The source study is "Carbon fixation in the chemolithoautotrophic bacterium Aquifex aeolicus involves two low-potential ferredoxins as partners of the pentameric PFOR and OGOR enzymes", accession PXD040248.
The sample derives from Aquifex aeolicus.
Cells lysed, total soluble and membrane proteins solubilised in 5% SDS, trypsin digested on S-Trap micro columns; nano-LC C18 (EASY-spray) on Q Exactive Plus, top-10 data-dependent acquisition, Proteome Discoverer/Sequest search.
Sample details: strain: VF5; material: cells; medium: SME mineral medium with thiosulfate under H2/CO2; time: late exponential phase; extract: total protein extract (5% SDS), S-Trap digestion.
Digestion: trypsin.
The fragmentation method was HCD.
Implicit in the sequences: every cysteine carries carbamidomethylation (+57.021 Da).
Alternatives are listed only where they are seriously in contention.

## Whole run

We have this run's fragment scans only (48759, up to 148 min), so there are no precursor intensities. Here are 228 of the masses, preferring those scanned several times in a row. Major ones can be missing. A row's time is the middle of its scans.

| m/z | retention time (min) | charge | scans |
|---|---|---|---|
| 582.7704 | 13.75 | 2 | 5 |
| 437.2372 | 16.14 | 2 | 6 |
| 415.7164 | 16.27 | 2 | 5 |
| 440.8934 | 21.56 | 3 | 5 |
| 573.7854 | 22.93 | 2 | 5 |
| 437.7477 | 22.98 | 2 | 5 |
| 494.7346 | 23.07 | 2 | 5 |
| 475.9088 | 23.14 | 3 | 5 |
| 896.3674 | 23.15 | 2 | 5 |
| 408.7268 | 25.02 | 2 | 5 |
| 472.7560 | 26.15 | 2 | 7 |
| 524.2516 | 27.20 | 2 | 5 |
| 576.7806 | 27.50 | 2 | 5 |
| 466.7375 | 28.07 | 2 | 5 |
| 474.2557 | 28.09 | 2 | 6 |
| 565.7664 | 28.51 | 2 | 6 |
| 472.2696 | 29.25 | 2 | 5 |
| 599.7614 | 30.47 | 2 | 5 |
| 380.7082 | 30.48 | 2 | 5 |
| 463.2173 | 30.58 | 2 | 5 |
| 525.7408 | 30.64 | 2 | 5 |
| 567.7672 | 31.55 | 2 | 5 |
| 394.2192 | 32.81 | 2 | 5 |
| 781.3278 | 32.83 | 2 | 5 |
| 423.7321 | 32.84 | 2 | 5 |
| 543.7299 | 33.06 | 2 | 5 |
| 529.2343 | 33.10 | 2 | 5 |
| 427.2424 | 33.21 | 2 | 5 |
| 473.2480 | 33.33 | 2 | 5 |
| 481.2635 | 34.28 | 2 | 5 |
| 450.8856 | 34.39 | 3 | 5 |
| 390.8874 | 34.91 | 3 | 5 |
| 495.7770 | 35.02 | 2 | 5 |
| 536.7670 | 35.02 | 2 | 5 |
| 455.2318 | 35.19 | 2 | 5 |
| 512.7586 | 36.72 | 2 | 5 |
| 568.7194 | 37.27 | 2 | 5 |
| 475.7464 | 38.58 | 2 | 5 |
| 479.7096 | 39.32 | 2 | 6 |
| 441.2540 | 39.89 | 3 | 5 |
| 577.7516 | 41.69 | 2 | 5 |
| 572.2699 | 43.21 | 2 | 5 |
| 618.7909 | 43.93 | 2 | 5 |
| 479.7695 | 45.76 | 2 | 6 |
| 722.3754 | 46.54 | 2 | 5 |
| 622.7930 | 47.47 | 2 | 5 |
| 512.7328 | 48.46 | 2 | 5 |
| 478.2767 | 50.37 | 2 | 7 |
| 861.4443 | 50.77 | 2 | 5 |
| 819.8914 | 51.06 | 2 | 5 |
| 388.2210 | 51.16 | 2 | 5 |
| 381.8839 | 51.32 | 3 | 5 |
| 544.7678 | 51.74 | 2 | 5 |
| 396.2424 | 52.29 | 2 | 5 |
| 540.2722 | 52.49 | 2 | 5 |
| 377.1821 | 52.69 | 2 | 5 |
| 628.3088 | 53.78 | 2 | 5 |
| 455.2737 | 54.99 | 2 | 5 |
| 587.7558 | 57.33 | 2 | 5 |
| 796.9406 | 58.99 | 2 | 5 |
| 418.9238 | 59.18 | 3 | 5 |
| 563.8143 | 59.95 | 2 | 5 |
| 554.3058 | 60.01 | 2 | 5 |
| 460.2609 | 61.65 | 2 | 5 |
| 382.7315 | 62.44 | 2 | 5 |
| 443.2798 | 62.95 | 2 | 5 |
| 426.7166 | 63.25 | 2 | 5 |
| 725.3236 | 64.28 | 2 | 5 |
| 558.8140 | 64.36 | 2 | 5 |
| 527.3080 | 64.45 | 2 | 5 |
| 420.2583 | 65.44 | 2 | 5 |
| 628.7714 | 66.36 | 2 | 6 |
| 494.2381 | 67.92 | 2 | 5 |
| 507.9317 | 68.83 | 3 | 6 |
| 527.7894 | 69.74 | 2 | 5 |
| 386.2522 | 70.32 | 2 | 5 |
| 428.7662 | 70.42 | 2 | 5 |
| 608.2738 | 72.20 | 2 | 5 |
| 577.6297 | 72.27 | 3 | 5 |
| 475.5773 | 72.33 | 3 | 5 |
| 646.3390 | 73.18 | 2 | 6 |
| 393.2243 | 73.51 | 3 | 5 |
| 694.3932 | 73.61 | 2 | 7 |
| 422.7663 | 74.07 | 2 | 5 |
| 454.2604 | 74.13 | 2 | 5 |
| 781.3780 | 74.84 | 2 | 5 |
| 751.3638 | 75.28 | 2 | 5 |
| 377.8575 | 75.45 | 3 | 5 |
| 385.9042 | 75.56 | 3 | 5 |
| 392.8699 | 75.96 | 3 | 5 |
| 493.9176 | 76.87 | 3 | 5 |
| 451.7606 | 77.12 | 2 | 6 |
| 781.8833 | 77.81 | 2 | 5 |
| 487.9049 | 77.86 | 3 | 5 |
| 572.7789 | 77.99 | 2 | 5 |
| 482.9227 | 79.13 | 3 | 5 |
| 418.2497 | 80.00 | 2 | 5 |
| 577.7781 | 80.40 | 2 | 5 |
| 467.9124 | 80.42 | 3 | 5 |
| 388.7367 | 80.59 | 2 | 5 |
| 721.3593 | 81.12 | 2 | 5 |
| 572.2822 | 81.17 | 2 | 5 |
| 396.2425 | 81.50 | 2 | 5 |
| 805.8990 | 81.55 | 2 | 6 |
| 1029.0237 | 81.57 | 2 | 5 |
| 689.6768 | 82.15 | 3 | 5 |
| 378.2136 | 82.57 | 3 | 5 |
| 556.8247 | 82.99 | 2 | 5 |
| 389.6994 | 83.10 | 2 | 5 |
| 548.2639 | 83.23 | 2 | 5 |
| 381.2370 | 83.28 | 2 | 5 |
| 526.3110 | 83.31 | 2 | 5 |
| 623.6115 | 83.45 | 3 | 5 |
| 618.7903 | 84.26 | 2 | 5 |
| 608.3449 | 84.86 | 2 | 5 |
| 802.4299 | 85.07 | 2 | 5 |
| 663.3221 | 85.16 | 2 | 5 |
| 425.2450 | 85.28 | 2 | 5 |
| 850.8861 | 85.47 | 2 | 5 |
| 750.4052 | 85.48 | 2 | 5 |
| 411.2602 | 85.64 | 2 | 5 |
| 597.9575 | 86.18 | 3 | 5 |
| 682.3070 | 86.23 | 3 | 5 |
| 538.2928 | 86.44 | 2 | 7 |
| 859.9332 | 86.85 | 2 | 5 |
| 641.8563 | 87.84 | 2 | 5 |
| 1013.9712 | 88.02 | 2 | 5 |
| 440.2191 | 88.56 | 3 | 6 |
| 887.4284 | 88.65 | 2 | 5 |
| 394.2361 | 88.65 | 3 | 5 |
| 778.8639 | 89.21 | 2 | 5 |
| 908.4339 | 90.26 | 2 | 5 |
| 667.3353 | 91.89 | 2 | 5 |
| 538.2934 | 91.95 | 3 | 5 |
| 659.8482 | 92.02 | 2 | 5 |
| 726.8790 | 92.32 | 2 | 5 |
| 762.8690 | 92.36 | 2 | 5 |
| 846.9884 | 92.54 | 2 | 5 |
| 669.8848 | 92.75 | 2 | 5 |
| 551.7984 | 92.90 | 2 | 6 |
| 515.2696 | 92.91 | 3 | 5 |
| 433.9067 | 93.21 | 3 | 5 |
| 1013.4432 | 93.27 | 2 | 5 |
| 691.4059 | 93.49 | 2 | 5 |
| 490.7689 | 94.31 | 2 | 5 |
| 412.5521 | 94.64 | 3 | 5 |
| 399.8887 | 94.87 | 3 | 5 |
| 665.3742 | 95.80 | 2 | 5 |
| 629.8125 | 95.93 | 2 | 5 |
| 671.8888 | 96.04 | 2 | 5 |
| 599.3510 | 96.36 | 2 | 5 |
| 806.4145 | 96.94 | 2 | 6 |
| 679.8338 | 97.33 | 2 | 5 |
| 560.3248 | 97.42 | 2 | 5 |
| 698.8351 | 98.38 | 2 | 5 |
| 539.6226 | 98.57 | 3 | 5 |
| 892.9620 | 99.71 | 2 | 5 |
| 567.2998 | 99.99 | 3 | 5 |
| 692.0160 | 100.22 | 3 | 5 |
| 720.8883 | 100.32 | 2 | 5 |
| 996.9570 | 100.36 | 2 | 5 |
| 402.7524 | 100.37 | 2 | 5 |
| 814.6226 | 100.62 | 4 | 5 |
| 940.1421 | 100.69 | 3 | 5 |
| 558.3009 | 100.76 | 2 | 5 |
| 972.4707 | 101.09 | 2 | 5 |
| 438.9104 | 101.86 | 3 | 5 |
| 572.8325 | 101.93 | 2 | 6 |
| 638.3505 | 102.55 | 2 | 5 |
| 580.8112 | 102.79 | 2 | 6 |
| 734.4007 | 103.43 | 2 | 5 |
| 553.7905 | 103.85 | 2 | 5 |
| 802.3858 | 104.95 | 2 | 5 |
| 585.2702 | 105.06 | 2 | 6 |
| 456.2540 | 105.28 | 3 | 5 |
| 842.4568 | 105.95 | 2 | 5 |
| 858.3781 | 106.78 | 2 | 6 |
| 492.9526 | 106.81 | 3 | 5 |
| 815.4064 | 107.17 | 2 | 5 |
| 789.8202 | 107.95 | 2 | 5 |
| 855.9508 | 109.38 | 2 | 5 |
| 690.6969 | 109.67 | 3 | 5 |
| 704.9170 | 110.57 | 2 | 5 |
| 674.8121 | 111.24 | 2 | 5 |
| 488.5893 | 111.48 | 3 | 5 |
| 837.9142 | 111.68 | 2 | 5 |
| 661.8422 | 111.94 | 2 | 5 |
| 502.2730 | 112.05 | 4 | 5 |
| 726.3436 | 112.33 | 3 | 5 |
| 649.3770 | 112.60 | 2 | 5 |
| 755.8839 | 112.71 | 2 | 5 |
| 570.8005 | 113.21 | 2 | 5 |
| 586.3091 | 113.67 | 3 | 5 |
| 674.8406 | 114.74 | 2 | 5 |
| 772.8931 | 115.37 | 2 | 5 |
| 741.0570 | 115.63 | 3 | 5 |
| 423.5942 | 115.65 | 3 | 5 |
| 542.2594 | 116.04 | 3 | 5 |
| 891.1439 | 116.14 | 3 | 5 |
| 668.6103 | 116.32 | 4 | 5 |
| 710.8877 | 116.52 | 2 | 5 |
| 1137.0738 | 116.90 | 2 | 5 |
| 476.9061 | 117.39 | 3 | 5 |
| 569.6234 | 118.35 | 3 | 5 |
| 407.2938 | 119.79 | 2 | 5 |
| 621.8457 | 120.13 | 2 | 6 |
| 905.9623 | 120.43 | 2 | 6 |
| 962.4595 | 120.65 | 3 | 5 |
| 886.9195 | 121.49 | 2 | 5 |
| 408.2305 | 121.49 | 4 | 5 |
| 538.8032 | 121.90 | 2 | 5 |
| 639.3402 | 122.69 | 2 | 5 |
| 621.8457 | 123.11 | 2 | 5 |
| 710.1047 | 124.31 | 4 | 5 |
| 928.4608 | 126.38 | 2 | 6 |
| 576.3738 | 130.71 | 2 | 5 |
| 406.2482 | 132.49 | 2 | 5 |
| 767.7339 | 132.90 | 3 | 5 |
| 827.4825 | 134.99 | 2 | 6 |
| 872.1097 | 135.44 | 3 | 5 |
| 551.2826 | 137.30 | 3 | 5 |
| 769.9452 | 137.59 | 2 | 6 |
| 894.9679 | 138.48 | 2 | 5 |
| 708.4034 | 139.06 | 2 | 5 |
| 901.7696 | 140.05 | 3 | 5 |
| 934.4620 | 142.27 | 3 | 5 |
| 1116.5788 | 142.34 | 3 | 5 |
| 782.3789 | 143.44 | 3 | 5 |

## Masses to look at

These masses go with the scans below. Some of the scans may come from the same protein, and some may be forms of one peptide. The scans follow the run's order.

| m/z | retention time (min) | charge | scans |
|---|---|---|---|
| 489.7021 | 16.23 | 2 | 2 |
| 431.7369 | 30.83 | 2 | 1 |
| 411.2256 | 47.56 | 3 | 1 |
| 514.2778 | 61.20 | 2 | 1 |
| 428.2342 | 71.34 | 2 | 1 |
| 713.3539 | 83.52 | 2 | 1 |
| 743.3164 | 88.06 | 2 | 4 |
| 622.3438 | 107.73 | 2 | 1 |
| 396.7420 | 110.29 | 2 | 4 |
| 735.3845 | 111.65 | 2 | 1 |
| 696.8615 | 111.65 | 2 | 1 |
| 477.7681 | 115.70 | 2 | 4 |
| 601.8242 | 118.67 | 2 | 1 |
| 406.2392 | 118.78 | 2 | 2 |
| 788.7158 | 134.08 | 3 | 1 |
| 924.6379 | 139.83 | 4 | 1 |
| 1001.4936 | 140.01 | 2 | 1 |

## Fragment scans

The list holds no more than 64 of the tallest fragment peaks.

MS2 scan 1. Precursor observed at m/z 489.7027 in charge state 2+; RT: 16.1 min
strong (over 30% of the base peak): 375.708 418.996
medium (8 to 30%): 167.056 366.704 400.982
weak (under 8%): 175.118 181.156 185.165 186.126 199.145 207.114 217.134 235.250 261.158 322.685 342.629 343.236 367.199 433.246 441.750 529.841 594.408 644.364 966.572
Fragment ions: no assignments
ID: no peptide assigned

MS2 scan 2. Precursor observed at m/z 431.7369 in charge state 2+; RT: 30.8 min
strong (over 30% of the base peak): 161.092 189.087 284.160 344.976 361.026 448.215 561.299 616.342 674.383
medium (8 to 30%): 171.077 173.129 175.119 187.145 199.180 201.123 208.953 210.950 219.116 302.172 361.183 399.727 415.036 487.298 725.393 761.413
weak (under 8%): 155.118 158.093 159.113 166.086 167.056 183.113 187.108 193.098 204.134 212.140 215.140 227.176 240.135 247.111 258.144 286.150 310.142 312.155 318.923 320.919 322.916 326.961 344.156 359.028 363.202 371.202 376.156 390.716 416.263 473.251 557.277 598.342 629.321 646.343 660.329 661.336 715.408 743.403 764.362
Fragment ions: 175.119 y1 +R, 361.183 y3 +GE, 448.215 y4 +S, 561.299 y5 +I, 674.383 y6 +L, 761.413 y7 +S, 189.087 b2 +TS, 302.172 b3 +L, 158.093 y1-NH3, 286.150 y2-H2O, 344.156 y3-NH3, 743.403 y7-H2O, 171.077 b2-H2O, 284.160 b3-H2O, 161.092 a2, 173.129 internal SL-CO, 183.113 internal SL-H2O, 199.180 internal LI-CO, 201.123 internal SL, 227.176 internal LI, 240.135 internal ISG-H2O, 258.144 internal ISG
ID: TSLISGER
Assignment confidence: high, 99%
Runners-up: none
Source protein: ATP phosphoribosyltransferase regulatory subunit (hisZ, O67223)

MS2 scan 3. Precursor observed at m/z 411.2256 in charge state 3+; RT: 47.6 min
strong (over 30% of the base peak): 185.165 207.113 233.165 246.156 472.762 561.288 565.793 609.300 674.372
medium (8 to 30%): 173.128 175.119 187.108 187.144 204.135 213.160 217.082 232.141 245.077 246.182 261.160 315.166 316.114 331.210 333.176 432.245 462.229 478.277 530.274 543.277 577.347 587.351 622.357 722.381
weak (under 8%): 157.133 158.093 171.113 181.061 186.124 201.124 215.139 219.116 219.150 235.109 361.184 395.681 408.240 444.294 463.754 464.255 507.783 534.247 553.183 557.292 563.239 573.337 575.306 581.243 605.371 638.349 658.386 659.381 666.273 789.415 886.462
Fragment ions: 175.119 y1 +R, 408.240 y6 2+, 472.762 y7 2+ +E, 530.274 y8 2+ +D, 565.793 y9 2+ +A, 171.113 b2 +VA, 158.093 y1-NH3, 463.754 y7-H2O 2+, 464.255 y7-H2O 2+ M+1
ID: VADEREELLR picked at isotope +2
Assignment confidence: fairly high, 90%
Runners-up: none
Source protein: ATP phosphoribosyltransferase regulatory subunit (hisZ, O67223)

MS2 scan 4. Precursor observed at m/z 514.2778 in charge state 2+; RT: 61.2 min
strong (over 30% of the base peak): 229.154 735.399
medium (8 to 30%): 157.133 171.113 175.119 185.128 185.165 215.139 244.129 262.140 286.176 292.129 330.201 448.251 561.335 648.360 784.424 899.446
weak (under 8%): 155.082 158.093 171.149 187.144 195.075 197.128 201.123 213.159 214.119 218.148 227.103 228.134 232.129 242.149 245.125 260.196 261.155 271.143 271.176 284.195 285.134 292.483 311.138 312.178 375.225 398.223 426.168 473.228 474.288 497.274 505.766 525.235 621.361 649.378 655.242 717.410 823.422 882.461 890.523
Fragment ions: 262.140 y2 +DK, 375.225 y3 +I, 474.288 y4 +V, 621.361 y5 +F, 784.424 y6 +Y, 899.446 y7 +D, 244.129 b2 +KD, 227.103 b2-NH3, 505.766 prec-NH3 2+
ID: KDYFVIDK
Assignment confidence: fairly high, 90%
Runners-up: none
Source protein: ATP phosphoribosyltransferase regulatory subunit (hisZ, O67223)

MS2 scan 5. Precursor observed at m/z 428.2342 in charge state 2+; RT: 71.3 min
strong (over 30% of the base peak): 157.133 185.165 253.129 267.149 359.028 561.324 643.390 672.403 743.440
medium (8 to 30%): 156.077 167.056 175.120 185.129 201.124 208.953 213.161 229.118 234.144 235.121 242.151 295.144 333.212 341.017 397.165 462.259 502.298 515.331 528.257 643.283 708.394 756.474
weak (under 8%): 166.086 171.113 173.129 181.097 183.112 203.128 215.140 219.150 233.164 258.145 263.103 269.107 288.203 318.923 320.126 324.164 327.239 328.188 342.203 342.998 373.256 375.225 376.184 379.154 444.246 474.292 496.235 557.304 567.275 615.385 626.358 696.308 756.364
Fragment ions: 234.144 y2 +SK, 333.212 y3 +V, 462.259 y4 +E, 561.324 y5 +V, 708.394 y6 +F, 295.144 b2 +FF, 444.246 y4-H2O, 267.149 a2
ID: FFVEVSK
Assignment confidence: fairly high, 90%
Runners-up: none
Source protein: ATP phosphoribosyltransferase regulatory subunit (hisZ, O67223)
Further peaks fit a co-eluting peptide: IAGLEVVR (2+, m/z 428.77): 175.120 y1, 185.129 b2, 242.151 b3, 373.256 y3, 502.298 y4, 615.385 y5, 672.403 y6, 743.440 y7

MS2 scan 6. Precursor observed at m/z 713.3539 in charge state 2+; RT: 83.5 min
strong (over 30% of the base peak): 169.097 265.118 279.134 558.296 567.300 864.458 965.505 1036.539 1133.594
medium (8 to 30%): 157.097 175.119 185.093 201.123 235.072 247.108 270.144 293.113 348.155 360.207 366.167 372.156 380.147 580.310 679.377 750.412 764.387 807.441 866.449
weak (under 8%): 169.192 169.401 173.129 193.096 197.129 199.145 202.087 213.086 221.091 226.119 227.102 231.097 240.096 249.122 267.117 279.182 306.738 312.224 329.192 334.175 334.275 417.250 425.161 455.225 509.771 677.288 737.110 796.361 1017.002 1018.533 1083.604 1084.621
Fragment ions: 175.119 y1 +R, 417.250 y3 +LE, 580.310 y4 +Y, 679.377 y5 +V, 750.412 y6 +A, 807.441 y7 +G, 864.458 y8 +G, 965.505 y9 +T, 1036.539 y10 +A, 1133.594 y11 +P, 567.300 y11 2+, 293.113 b2 +EY, 1018.533 y10-H2O, 509.771 y10-H2O 2+, 558.296 y11-H2O 2+, 372.156 b3-H2O, 265.118 a2, 169.097 internal PA, 270.144 internal PAT, 334.175 internal AVY, 455.225 internal PATGGA
ID: EYPATGGAVYLER
Assignment confidence: high, 99%
Runners-up: none
Source protein: ATP phosphoribosyltransferase regulatory subunit (hisZ, O67223)

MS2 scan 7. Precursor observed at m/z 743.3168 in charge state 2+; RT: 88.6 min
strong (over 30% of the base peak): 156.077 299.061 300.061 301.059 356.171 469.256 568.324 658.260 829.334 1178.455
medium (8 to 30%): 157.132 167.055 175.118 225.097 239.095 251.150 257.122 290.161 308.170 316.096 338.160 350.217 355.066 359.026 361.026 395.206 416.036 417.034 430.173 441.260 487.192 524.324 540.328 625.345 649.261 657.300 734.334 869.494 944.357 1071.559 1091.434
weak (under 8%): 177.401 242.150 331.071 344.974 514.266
Fragment ions: no assignments
ID: unidentified

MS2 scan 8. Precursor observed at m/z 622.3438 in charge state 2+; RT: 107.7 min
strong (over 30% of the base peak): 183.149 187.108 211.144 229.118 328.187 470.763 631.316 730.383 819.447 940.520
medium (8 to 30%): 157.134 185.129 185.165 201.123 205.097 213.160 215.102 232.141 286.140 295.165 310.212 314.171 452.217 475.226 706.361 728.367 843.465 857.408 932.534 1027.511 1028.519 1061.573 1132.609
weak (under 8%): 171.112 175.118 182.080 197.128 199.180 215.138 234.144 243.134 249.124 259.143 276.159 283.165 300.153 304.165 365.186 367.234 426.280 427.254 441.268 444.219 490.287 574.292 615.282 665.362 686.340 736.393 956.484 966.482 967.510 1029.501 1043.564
Fragment ions: 175.118 y1 +R, 232.141 y2 +G, 475.226 y4 +NE, 574.292 y5 +V, 631.316 y6 +G, 730.383 y7 +V, 843.465 y8 +L, 940.520 y9 +P, 470.763 y9 2+, 205.097 b2 +FG, 304.165 b3 +V, 310.212 internal VPL, 367.234 internal GVPL
ID: FGVPLVGVNEGR
Assignment confidence: high, 99%
Runners-up: none
Source protein: NAD kinase (nadK, O67055)

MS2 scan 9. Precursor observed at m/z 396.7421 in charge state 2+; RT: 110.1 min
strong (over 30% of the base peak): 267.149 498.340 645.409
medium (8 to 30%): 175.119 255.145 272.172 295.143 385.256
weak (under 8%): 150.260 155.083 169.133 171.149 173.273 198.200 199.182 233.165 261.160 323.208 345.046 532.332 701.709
Fragment ions: no assignments
ID: none found

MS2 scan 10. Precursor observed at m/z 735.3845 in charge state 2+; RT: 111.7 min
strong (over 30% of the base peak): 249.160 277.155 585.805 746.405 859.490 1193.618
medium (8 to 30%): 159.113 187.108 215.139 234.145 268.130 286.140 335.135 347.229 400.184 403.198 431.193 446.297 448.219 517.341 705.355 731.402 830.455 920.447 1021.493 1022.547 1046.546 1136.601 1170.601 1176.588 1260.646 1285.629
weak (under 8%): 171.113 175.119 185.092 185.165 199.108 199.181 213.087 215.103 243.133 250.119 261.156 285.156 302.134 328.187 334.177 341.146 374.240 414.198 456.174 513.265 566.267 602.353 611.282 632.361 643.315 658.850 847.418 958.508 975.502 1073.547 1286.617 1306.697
Fragment ions: 234.145 y2 +SK, 347.229 y3 +I, 446.297 y4 +V, 632.361 y6 +DA, 746.405 y7 +N, 859.490 y8 +L, 1022.547 y9 +Y, 1136.601 y10 +N, 1193.618 y11 +G, 1306.697 y12 +L, 277.155 b2 +YL, 334.177 b3 +G, 448.219 b4 +N, 611.282 b5 +Y, 1176.588 y11-NH3, 431.193 b4-NH3, 249.160 a2, 171.113 internal LG, 285.156 internal LGN, 286.140 internal DAV, 335.135 internal GNY, 400.184 internal NDAV, 414.198 internal LNDA
ID: YLGNYLNDAVISK
Assignment confidence: high, 99%
Runners-up: none
Source protein: NAD kinase (nadK, O67055)
Further peaks fit a co-eluting peptide: SVDPDQVEDILNK (2+, m/z 736.37): 187.108 b2, 261.156 y2, 302.134 b3, 374.240 y3, 602.353 y5, 1073.547 y9, 1170.601 y10, 1285.629 y11

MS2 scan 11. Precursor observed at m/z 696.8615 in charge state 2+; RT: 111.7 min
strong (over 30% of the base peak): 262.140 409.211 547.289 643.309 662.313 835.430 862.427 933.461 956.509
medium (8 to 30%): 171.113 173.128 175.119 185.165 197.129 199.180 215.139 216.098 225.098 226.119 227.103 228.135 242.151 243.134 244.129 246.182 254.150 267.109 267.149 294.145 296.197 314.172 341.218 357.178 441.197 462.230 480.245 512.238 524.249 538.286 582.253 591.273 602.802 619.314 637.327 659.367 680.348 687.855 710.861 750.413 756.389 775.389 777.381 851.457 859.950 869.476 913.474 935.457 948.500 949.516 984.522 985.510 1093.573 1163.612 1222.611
Fragment ions: 262.140 y2 +DK, 409.211 y3 +F, 480.245 y4 +A, 643.309 y5 +Y, 756.389 y6 +I, 869.476 y7 +L, 956.509 y8 +S, 1093.573 y9 +H, 547.289 y9 2+, 1222.611 y10 +E, 171.113 b2 +GL, 524.249 b5 +EHS, 637.327 b6 +L, 750.413 b7 +I, 913.474 b8 +Y, 984.522 b9 +A, 244.129 y2-H2O, 462.230 y4-H2O, 851.457 y7-H2O, 538.286 y9-H2O 2+, 602.802 y10-H2O 2+, 619.314 b6-H2O, 687.855 prec-H2O 2+
ID: GLEHSLIYAFDK
Assignment confidence: high, 99%
Runners-up: none
Source protein: ATP phosphoribosyltransferase regulatory subunit (hisZ, O67223)
Further peaks fit a co-eluting peptide: QSLEASLAETEGR (2+, m/z 695.85): 175.119 y1, 216.098 b2, 591.273 y5, 662.313 y6, 862.427 y8, 933.461 y9

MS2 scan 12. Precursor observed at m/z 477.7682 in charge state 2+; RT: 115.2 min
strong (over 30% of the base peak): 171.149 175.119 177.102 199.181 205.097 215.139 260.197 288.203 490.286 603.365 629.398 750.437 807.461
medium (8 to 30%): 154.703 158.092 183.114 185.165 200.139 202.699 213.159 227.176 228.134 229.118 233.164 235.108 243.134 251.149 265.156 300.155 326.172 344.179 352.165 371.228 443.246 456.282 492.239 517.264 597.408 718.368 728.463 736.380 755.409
Fragment ions: 260.197 y2 +IK, 490.286 y4 +TE, 603.365 y5 +L, 750.437 y6 +F, 807.461 y7 +G, 205.097 b2 +FG, 352.165 b3 +F, 371.228 y3-H2O, 177.102 a2, 326.172 internal LTE-H2O, 344.179 internal LTE
ID: FGFLTEIK
Assignment confidence: high, 99%
Runners-up: none
Source protein: NAD kinase (nadK, O67055)

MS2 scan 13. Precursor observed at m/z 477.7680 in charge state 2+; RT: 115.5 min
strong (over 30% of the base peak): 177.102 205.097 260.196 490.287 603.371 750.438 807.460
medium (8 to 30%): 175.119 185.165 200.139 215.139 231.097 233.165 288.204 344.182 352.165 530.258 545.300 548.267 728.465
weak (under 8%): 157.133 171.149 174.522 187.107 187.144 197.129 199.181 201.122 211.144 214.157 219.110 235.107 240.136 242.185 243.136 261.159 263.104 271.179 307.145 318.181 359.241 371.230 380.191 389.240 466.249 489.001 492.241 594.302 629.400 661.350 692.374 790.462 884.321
The same precursor as scan 12 and at about the same time. The peaks in common include that scan's b2, b3, y2, y4, y5, y6 and y7.
Fragment ions: 260.196 y2 +IK, 389.240 y3 +E, 490.287 y4 +T, 603.371 y5 +L, 750.438 y6 +F, 807.460 y7 +G, 205.097 b2 +FG, 352.165 b3 +F, 242.185 y2-H2O, 371.230 y3-H2O, 177.102 a2, 187.144 internal LT-CO, 197.129 internal LT-H2O, 215.139 internal LT, 231.097 internal TE, 233.165 internal FL-CO, 243.136 internal EI, 261.159 internal FL, 318.181 internal GFL, 344.182 internal LTE
ID: FGFLTEIK
Assignment confidence: high, 99%
Runners-up: none
Source protein: NAD kinase (nadK, O67055)

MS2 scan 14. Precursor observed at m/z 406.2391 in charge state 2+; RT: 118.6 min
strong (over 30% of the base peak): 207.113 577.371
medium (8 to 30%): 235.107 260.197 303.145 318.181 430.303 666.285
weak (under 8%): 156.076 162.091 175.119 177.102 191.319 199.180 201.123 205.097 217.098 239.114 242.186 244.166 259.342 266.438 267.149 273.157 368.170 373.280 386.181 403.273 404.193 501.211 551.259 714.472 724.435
Fragment ions: 260.197 y2 +LK, 373.280 y3 +I, 430.303 y4 +G, 577.371 y5 +F, 724.435 y6 +F, 235.107 b2 +SF, 242.186 y2-H2O, 217.098 b2-H2O, 207.113 a2, 177.102 internal FG-CO, 205.097 internal FG, 318.181 internal FGI
ID: SFFGILK
Assignment confidence: high, 99%
Runners-up: none
Source protein: NAD kinase (nadK, O67055)

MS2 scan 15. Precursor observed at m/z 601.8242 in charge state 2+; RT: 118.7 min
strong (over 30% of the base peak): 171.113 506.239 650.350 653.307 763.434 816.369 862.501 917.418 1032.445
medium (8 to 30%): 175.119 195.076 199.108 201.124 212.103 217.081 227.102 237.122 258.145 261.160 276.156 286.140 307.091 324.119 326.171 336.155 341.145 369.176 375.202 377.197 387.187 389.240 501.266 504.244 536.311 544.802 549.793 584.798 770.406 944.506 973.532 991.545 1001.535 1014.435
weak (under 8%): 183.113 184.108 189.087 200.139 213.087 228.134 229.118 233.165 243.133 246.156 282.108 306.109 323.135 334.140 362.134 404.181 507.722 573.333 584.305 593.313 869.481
Fragment ions: 276.156 y2 +EK, 389.240 y3 +L, 536.311 y4 +F, 650.350 y5 +N, 763.434 y6 +L, 862.501 y7 +V, 991.545 y8 +E, 544.802 y9 2+ +P, 212.103 b2 +NP, 341.145 b3 +E, 258.145 y2-H2O, 973.532 y8-H2O, 195.076 b2-NH3, 323.135 b3-H2O, 324.119 b3-NH3, 184.108 a2, 593.313 prec-NH3 2+, 326.171 internal PEV, 375.202 internal LNF, 504.244 internal NFLE
ID: NPEVLNFLEK
Assignment confidence: high, 99%
Runners-up: none
Source protein: ATP phosphoribosyltransferase regulatory subunit (hisZ, O67223)
Further peaks fit a co-eluting peptide: GLDTYFEMAR (2+, m/z 601.78): 171.113 b2, 175.119 y1, 246.156 y2, 286.140 b3, 377.197 y3, 387.187 b4, 506.239 y4, 653.307 y5, 816.369 y6, 917.418 y7, 1032.445 y8

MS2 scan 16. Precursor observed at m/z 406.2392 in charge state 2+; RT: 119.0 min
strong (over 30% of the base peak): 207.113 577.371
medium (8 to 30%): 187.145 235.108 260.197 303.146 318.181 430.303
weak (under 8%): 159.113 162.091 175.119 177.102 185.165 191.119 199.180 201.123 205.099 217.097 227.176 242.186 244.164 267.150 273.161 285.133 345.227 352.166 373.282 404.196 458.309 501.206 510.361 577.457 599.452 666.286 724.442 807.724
The same precursor as scan 14 and at about the same time. Recurring here: scan 14's b2, y2, y3, y4, y5 and y6.
Fragment ions: 260.197 y2 +LK, 373.282 y3 +I, 430.303 y4 +G, 577.371 y5 +F, 724.442 y6 +F, 235.108 b2 +SF, 242.186 y2-H2O, 217.097 b2-H2O, 207.113 a2, 177.102 internal FG-CO, 199.180 internal IL-CO, 205.099 internal FG, 227.176 internal IL, 318.181 internal FGI, 352.166 internal FFG
ID: SFFGILK
Assignment confidence: high, 99%
Runners-up: none
Source protein: NAD kinase (nadK, O67055)

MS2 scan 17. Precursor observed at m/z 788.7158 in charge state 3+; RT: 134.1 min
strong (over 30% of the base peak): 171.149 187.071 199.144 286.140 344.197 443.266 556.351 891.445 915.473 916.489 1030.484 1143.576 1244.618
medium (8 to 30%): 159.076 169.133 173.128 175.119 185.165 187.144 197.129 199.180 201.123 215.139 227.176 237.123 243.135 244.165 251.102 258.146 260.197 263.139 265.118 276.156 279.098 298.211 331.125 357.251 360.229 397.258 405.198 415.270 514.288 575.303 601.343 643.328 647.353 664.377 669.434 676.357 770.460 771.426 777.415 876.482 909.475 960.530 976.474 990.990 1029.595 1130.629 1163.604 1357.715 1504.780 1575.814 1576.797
Fragment ions: 260.197 y2 +LK, 397.258 y3 +H, 601.343 y5 +GF, 915.473 y8 +GQE, 1030.484 y9 +D, 1143.576 y10 +L, 1244.618 y11 +T, 1357.715 y12 +L, 1504.780 y13 +F, 1575.814 y14 +A, 199.144 b2 +VV, 171.149 a2, 286.140 internal LDG, 331.125 internal SEN
ID: VVSENMEAFLTLDGQEGFHLK
Assignment confidence: fairly high, 90%
Runners-up: none
Source protein: NAD kinase (nadK, O67055)

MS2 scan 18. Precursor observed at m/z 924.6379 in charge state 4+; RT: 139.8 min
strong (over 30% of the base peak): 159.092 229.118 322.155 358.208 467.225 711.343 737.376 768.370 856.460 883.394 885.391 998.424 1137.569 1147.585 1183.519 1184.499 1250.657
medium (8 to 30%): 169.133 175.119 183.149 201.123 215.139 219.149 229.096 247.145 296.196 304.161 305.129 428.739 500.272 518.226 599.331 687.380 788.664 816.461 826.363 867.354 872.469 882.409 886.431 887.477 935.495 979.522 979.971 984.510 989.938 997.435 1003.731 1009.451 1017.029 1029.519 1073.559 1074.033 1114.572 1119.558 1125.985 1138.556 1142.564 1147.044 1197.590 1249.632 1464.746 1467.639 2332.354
Fragment ions: no assignments
ID: no confident match

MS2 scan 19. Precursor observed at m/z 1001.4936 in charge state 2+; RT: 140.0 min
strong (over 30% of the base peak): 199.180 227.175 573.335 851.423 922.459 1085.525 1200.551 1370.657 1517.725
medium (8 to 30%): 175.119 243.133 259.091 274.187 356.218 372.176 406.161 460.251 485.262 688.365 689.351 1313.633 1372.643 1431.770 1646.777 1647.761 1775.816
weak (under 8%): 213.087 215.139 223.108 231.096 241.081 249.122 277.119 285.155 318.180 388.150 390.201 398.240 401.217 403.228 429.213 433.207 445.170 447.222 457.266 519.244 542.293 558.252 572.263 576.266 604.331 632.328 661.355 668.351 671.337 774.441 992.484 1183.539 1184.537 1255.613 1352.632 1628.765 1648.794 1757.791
Fragment ions: 175.119 y1 +R, 274.187 y2 +V, 403.228 y3 +E, 460.251 y4 +G, 573.335 y5 +L, 688.365 y6 +D, 851.423 y7 +Y, 922.459 y8 +A, 1085.525 y9 +Y, 1200.551 y10 +D, 1313.633 y11 +I, 1370.657 y12 +G, 1517.725 y13 +F, 1646.777 y14 +E, 1775.816 y15 +E, 227.175 b2 +LL, 356.218 b3 +E, 485.262 b4 +E, 632.328 b5 +F, 689.351 b6 +G, 1628.765 y14-H2O, 1757.791 y15-H2O, 671.337 b6-H2O, 199.180 a2, 457.266 a4, 604.331 a5, 661.355 a6, 992.484 prec-H2O 2+, 215.139 internal LE-CO, 231.096 internal EE-CO, 241.081 internal EE-H2O, 243.133 internal LE, 249.122 internal EF-CO, 259.091 internal EE, 277.119 internal EF, 318.180 internal FGI, 372.176 internal LEE, 388.150 internal EEF-H2O, 406.161 internal EEF, 433.207 internal FGID, 447.222 internal EFGI, 519.244 internal LEEF
ID: LLEEFGIDYAYDLGEVR
Assignment confidence: high, 99%
Runners-up: none
Source protein: ATP phosphoribosyltransferase regulatory subunit (hisZ, O67223)

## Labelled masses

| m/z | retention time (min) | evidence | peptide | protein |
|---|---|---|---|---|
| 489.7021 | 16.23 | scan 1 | unlabelled | - |
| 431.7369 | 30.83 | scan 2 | TSLISGER | hisZ |
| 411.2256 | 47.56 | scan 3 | VADEREELLR picked at isotope +2 | hisZ |
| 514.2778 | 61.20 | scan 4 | KDYFVIDK | hisZ |
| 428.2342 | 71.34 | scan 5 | FFVEVSK | hisZ |
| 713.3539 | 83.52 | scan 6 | EYPATGGAVYLER | hisZ |
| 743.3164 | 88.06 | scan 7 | unlabelled | - |
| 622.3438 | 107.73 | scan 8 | FGVPLVGVNEGR | nadK |
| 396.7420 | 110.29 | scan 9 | unlabelled | - |
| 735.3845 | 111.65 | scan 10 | YLGNYLNDAVISK | nadK |
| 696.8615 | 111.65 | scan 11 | GLEHSLIYAFDK | hisZ |
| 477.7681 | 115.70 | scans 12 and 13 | FGFLTEIK | nadK |
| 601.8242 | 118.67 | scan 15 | NPEVLNFLEK | hisZ |
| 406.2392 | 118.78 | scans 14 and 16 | SFFGILK | nadK |
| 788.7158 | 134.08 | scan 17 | VVSENMEAFLTLDGQEGFHLK | nadK |
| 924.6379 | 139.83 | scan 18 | unlabelled | - |
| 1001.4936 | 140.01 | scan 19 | LLEEFGIDYAYDLGEVR | hisZ |

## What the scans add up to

- Scans 2, 3, 4, 5, 6, 11, 15 and 19: 8 peptides of ATP phosphoribosyltransferase regulatory subunit (hisZ, O67223). These scans cover residues 3-10, 163-172, 192-208, 224-240, 277-289, 301-308 and 337-348 of its 383 residues.
- Scans 8, 10, 12, 13, 14, 16 and 17: 5 peptides of NAD kinase (nadK, O67055). These scans cover residues 72-91, 127-139, 219-239 and 262-268 of its 274 residues.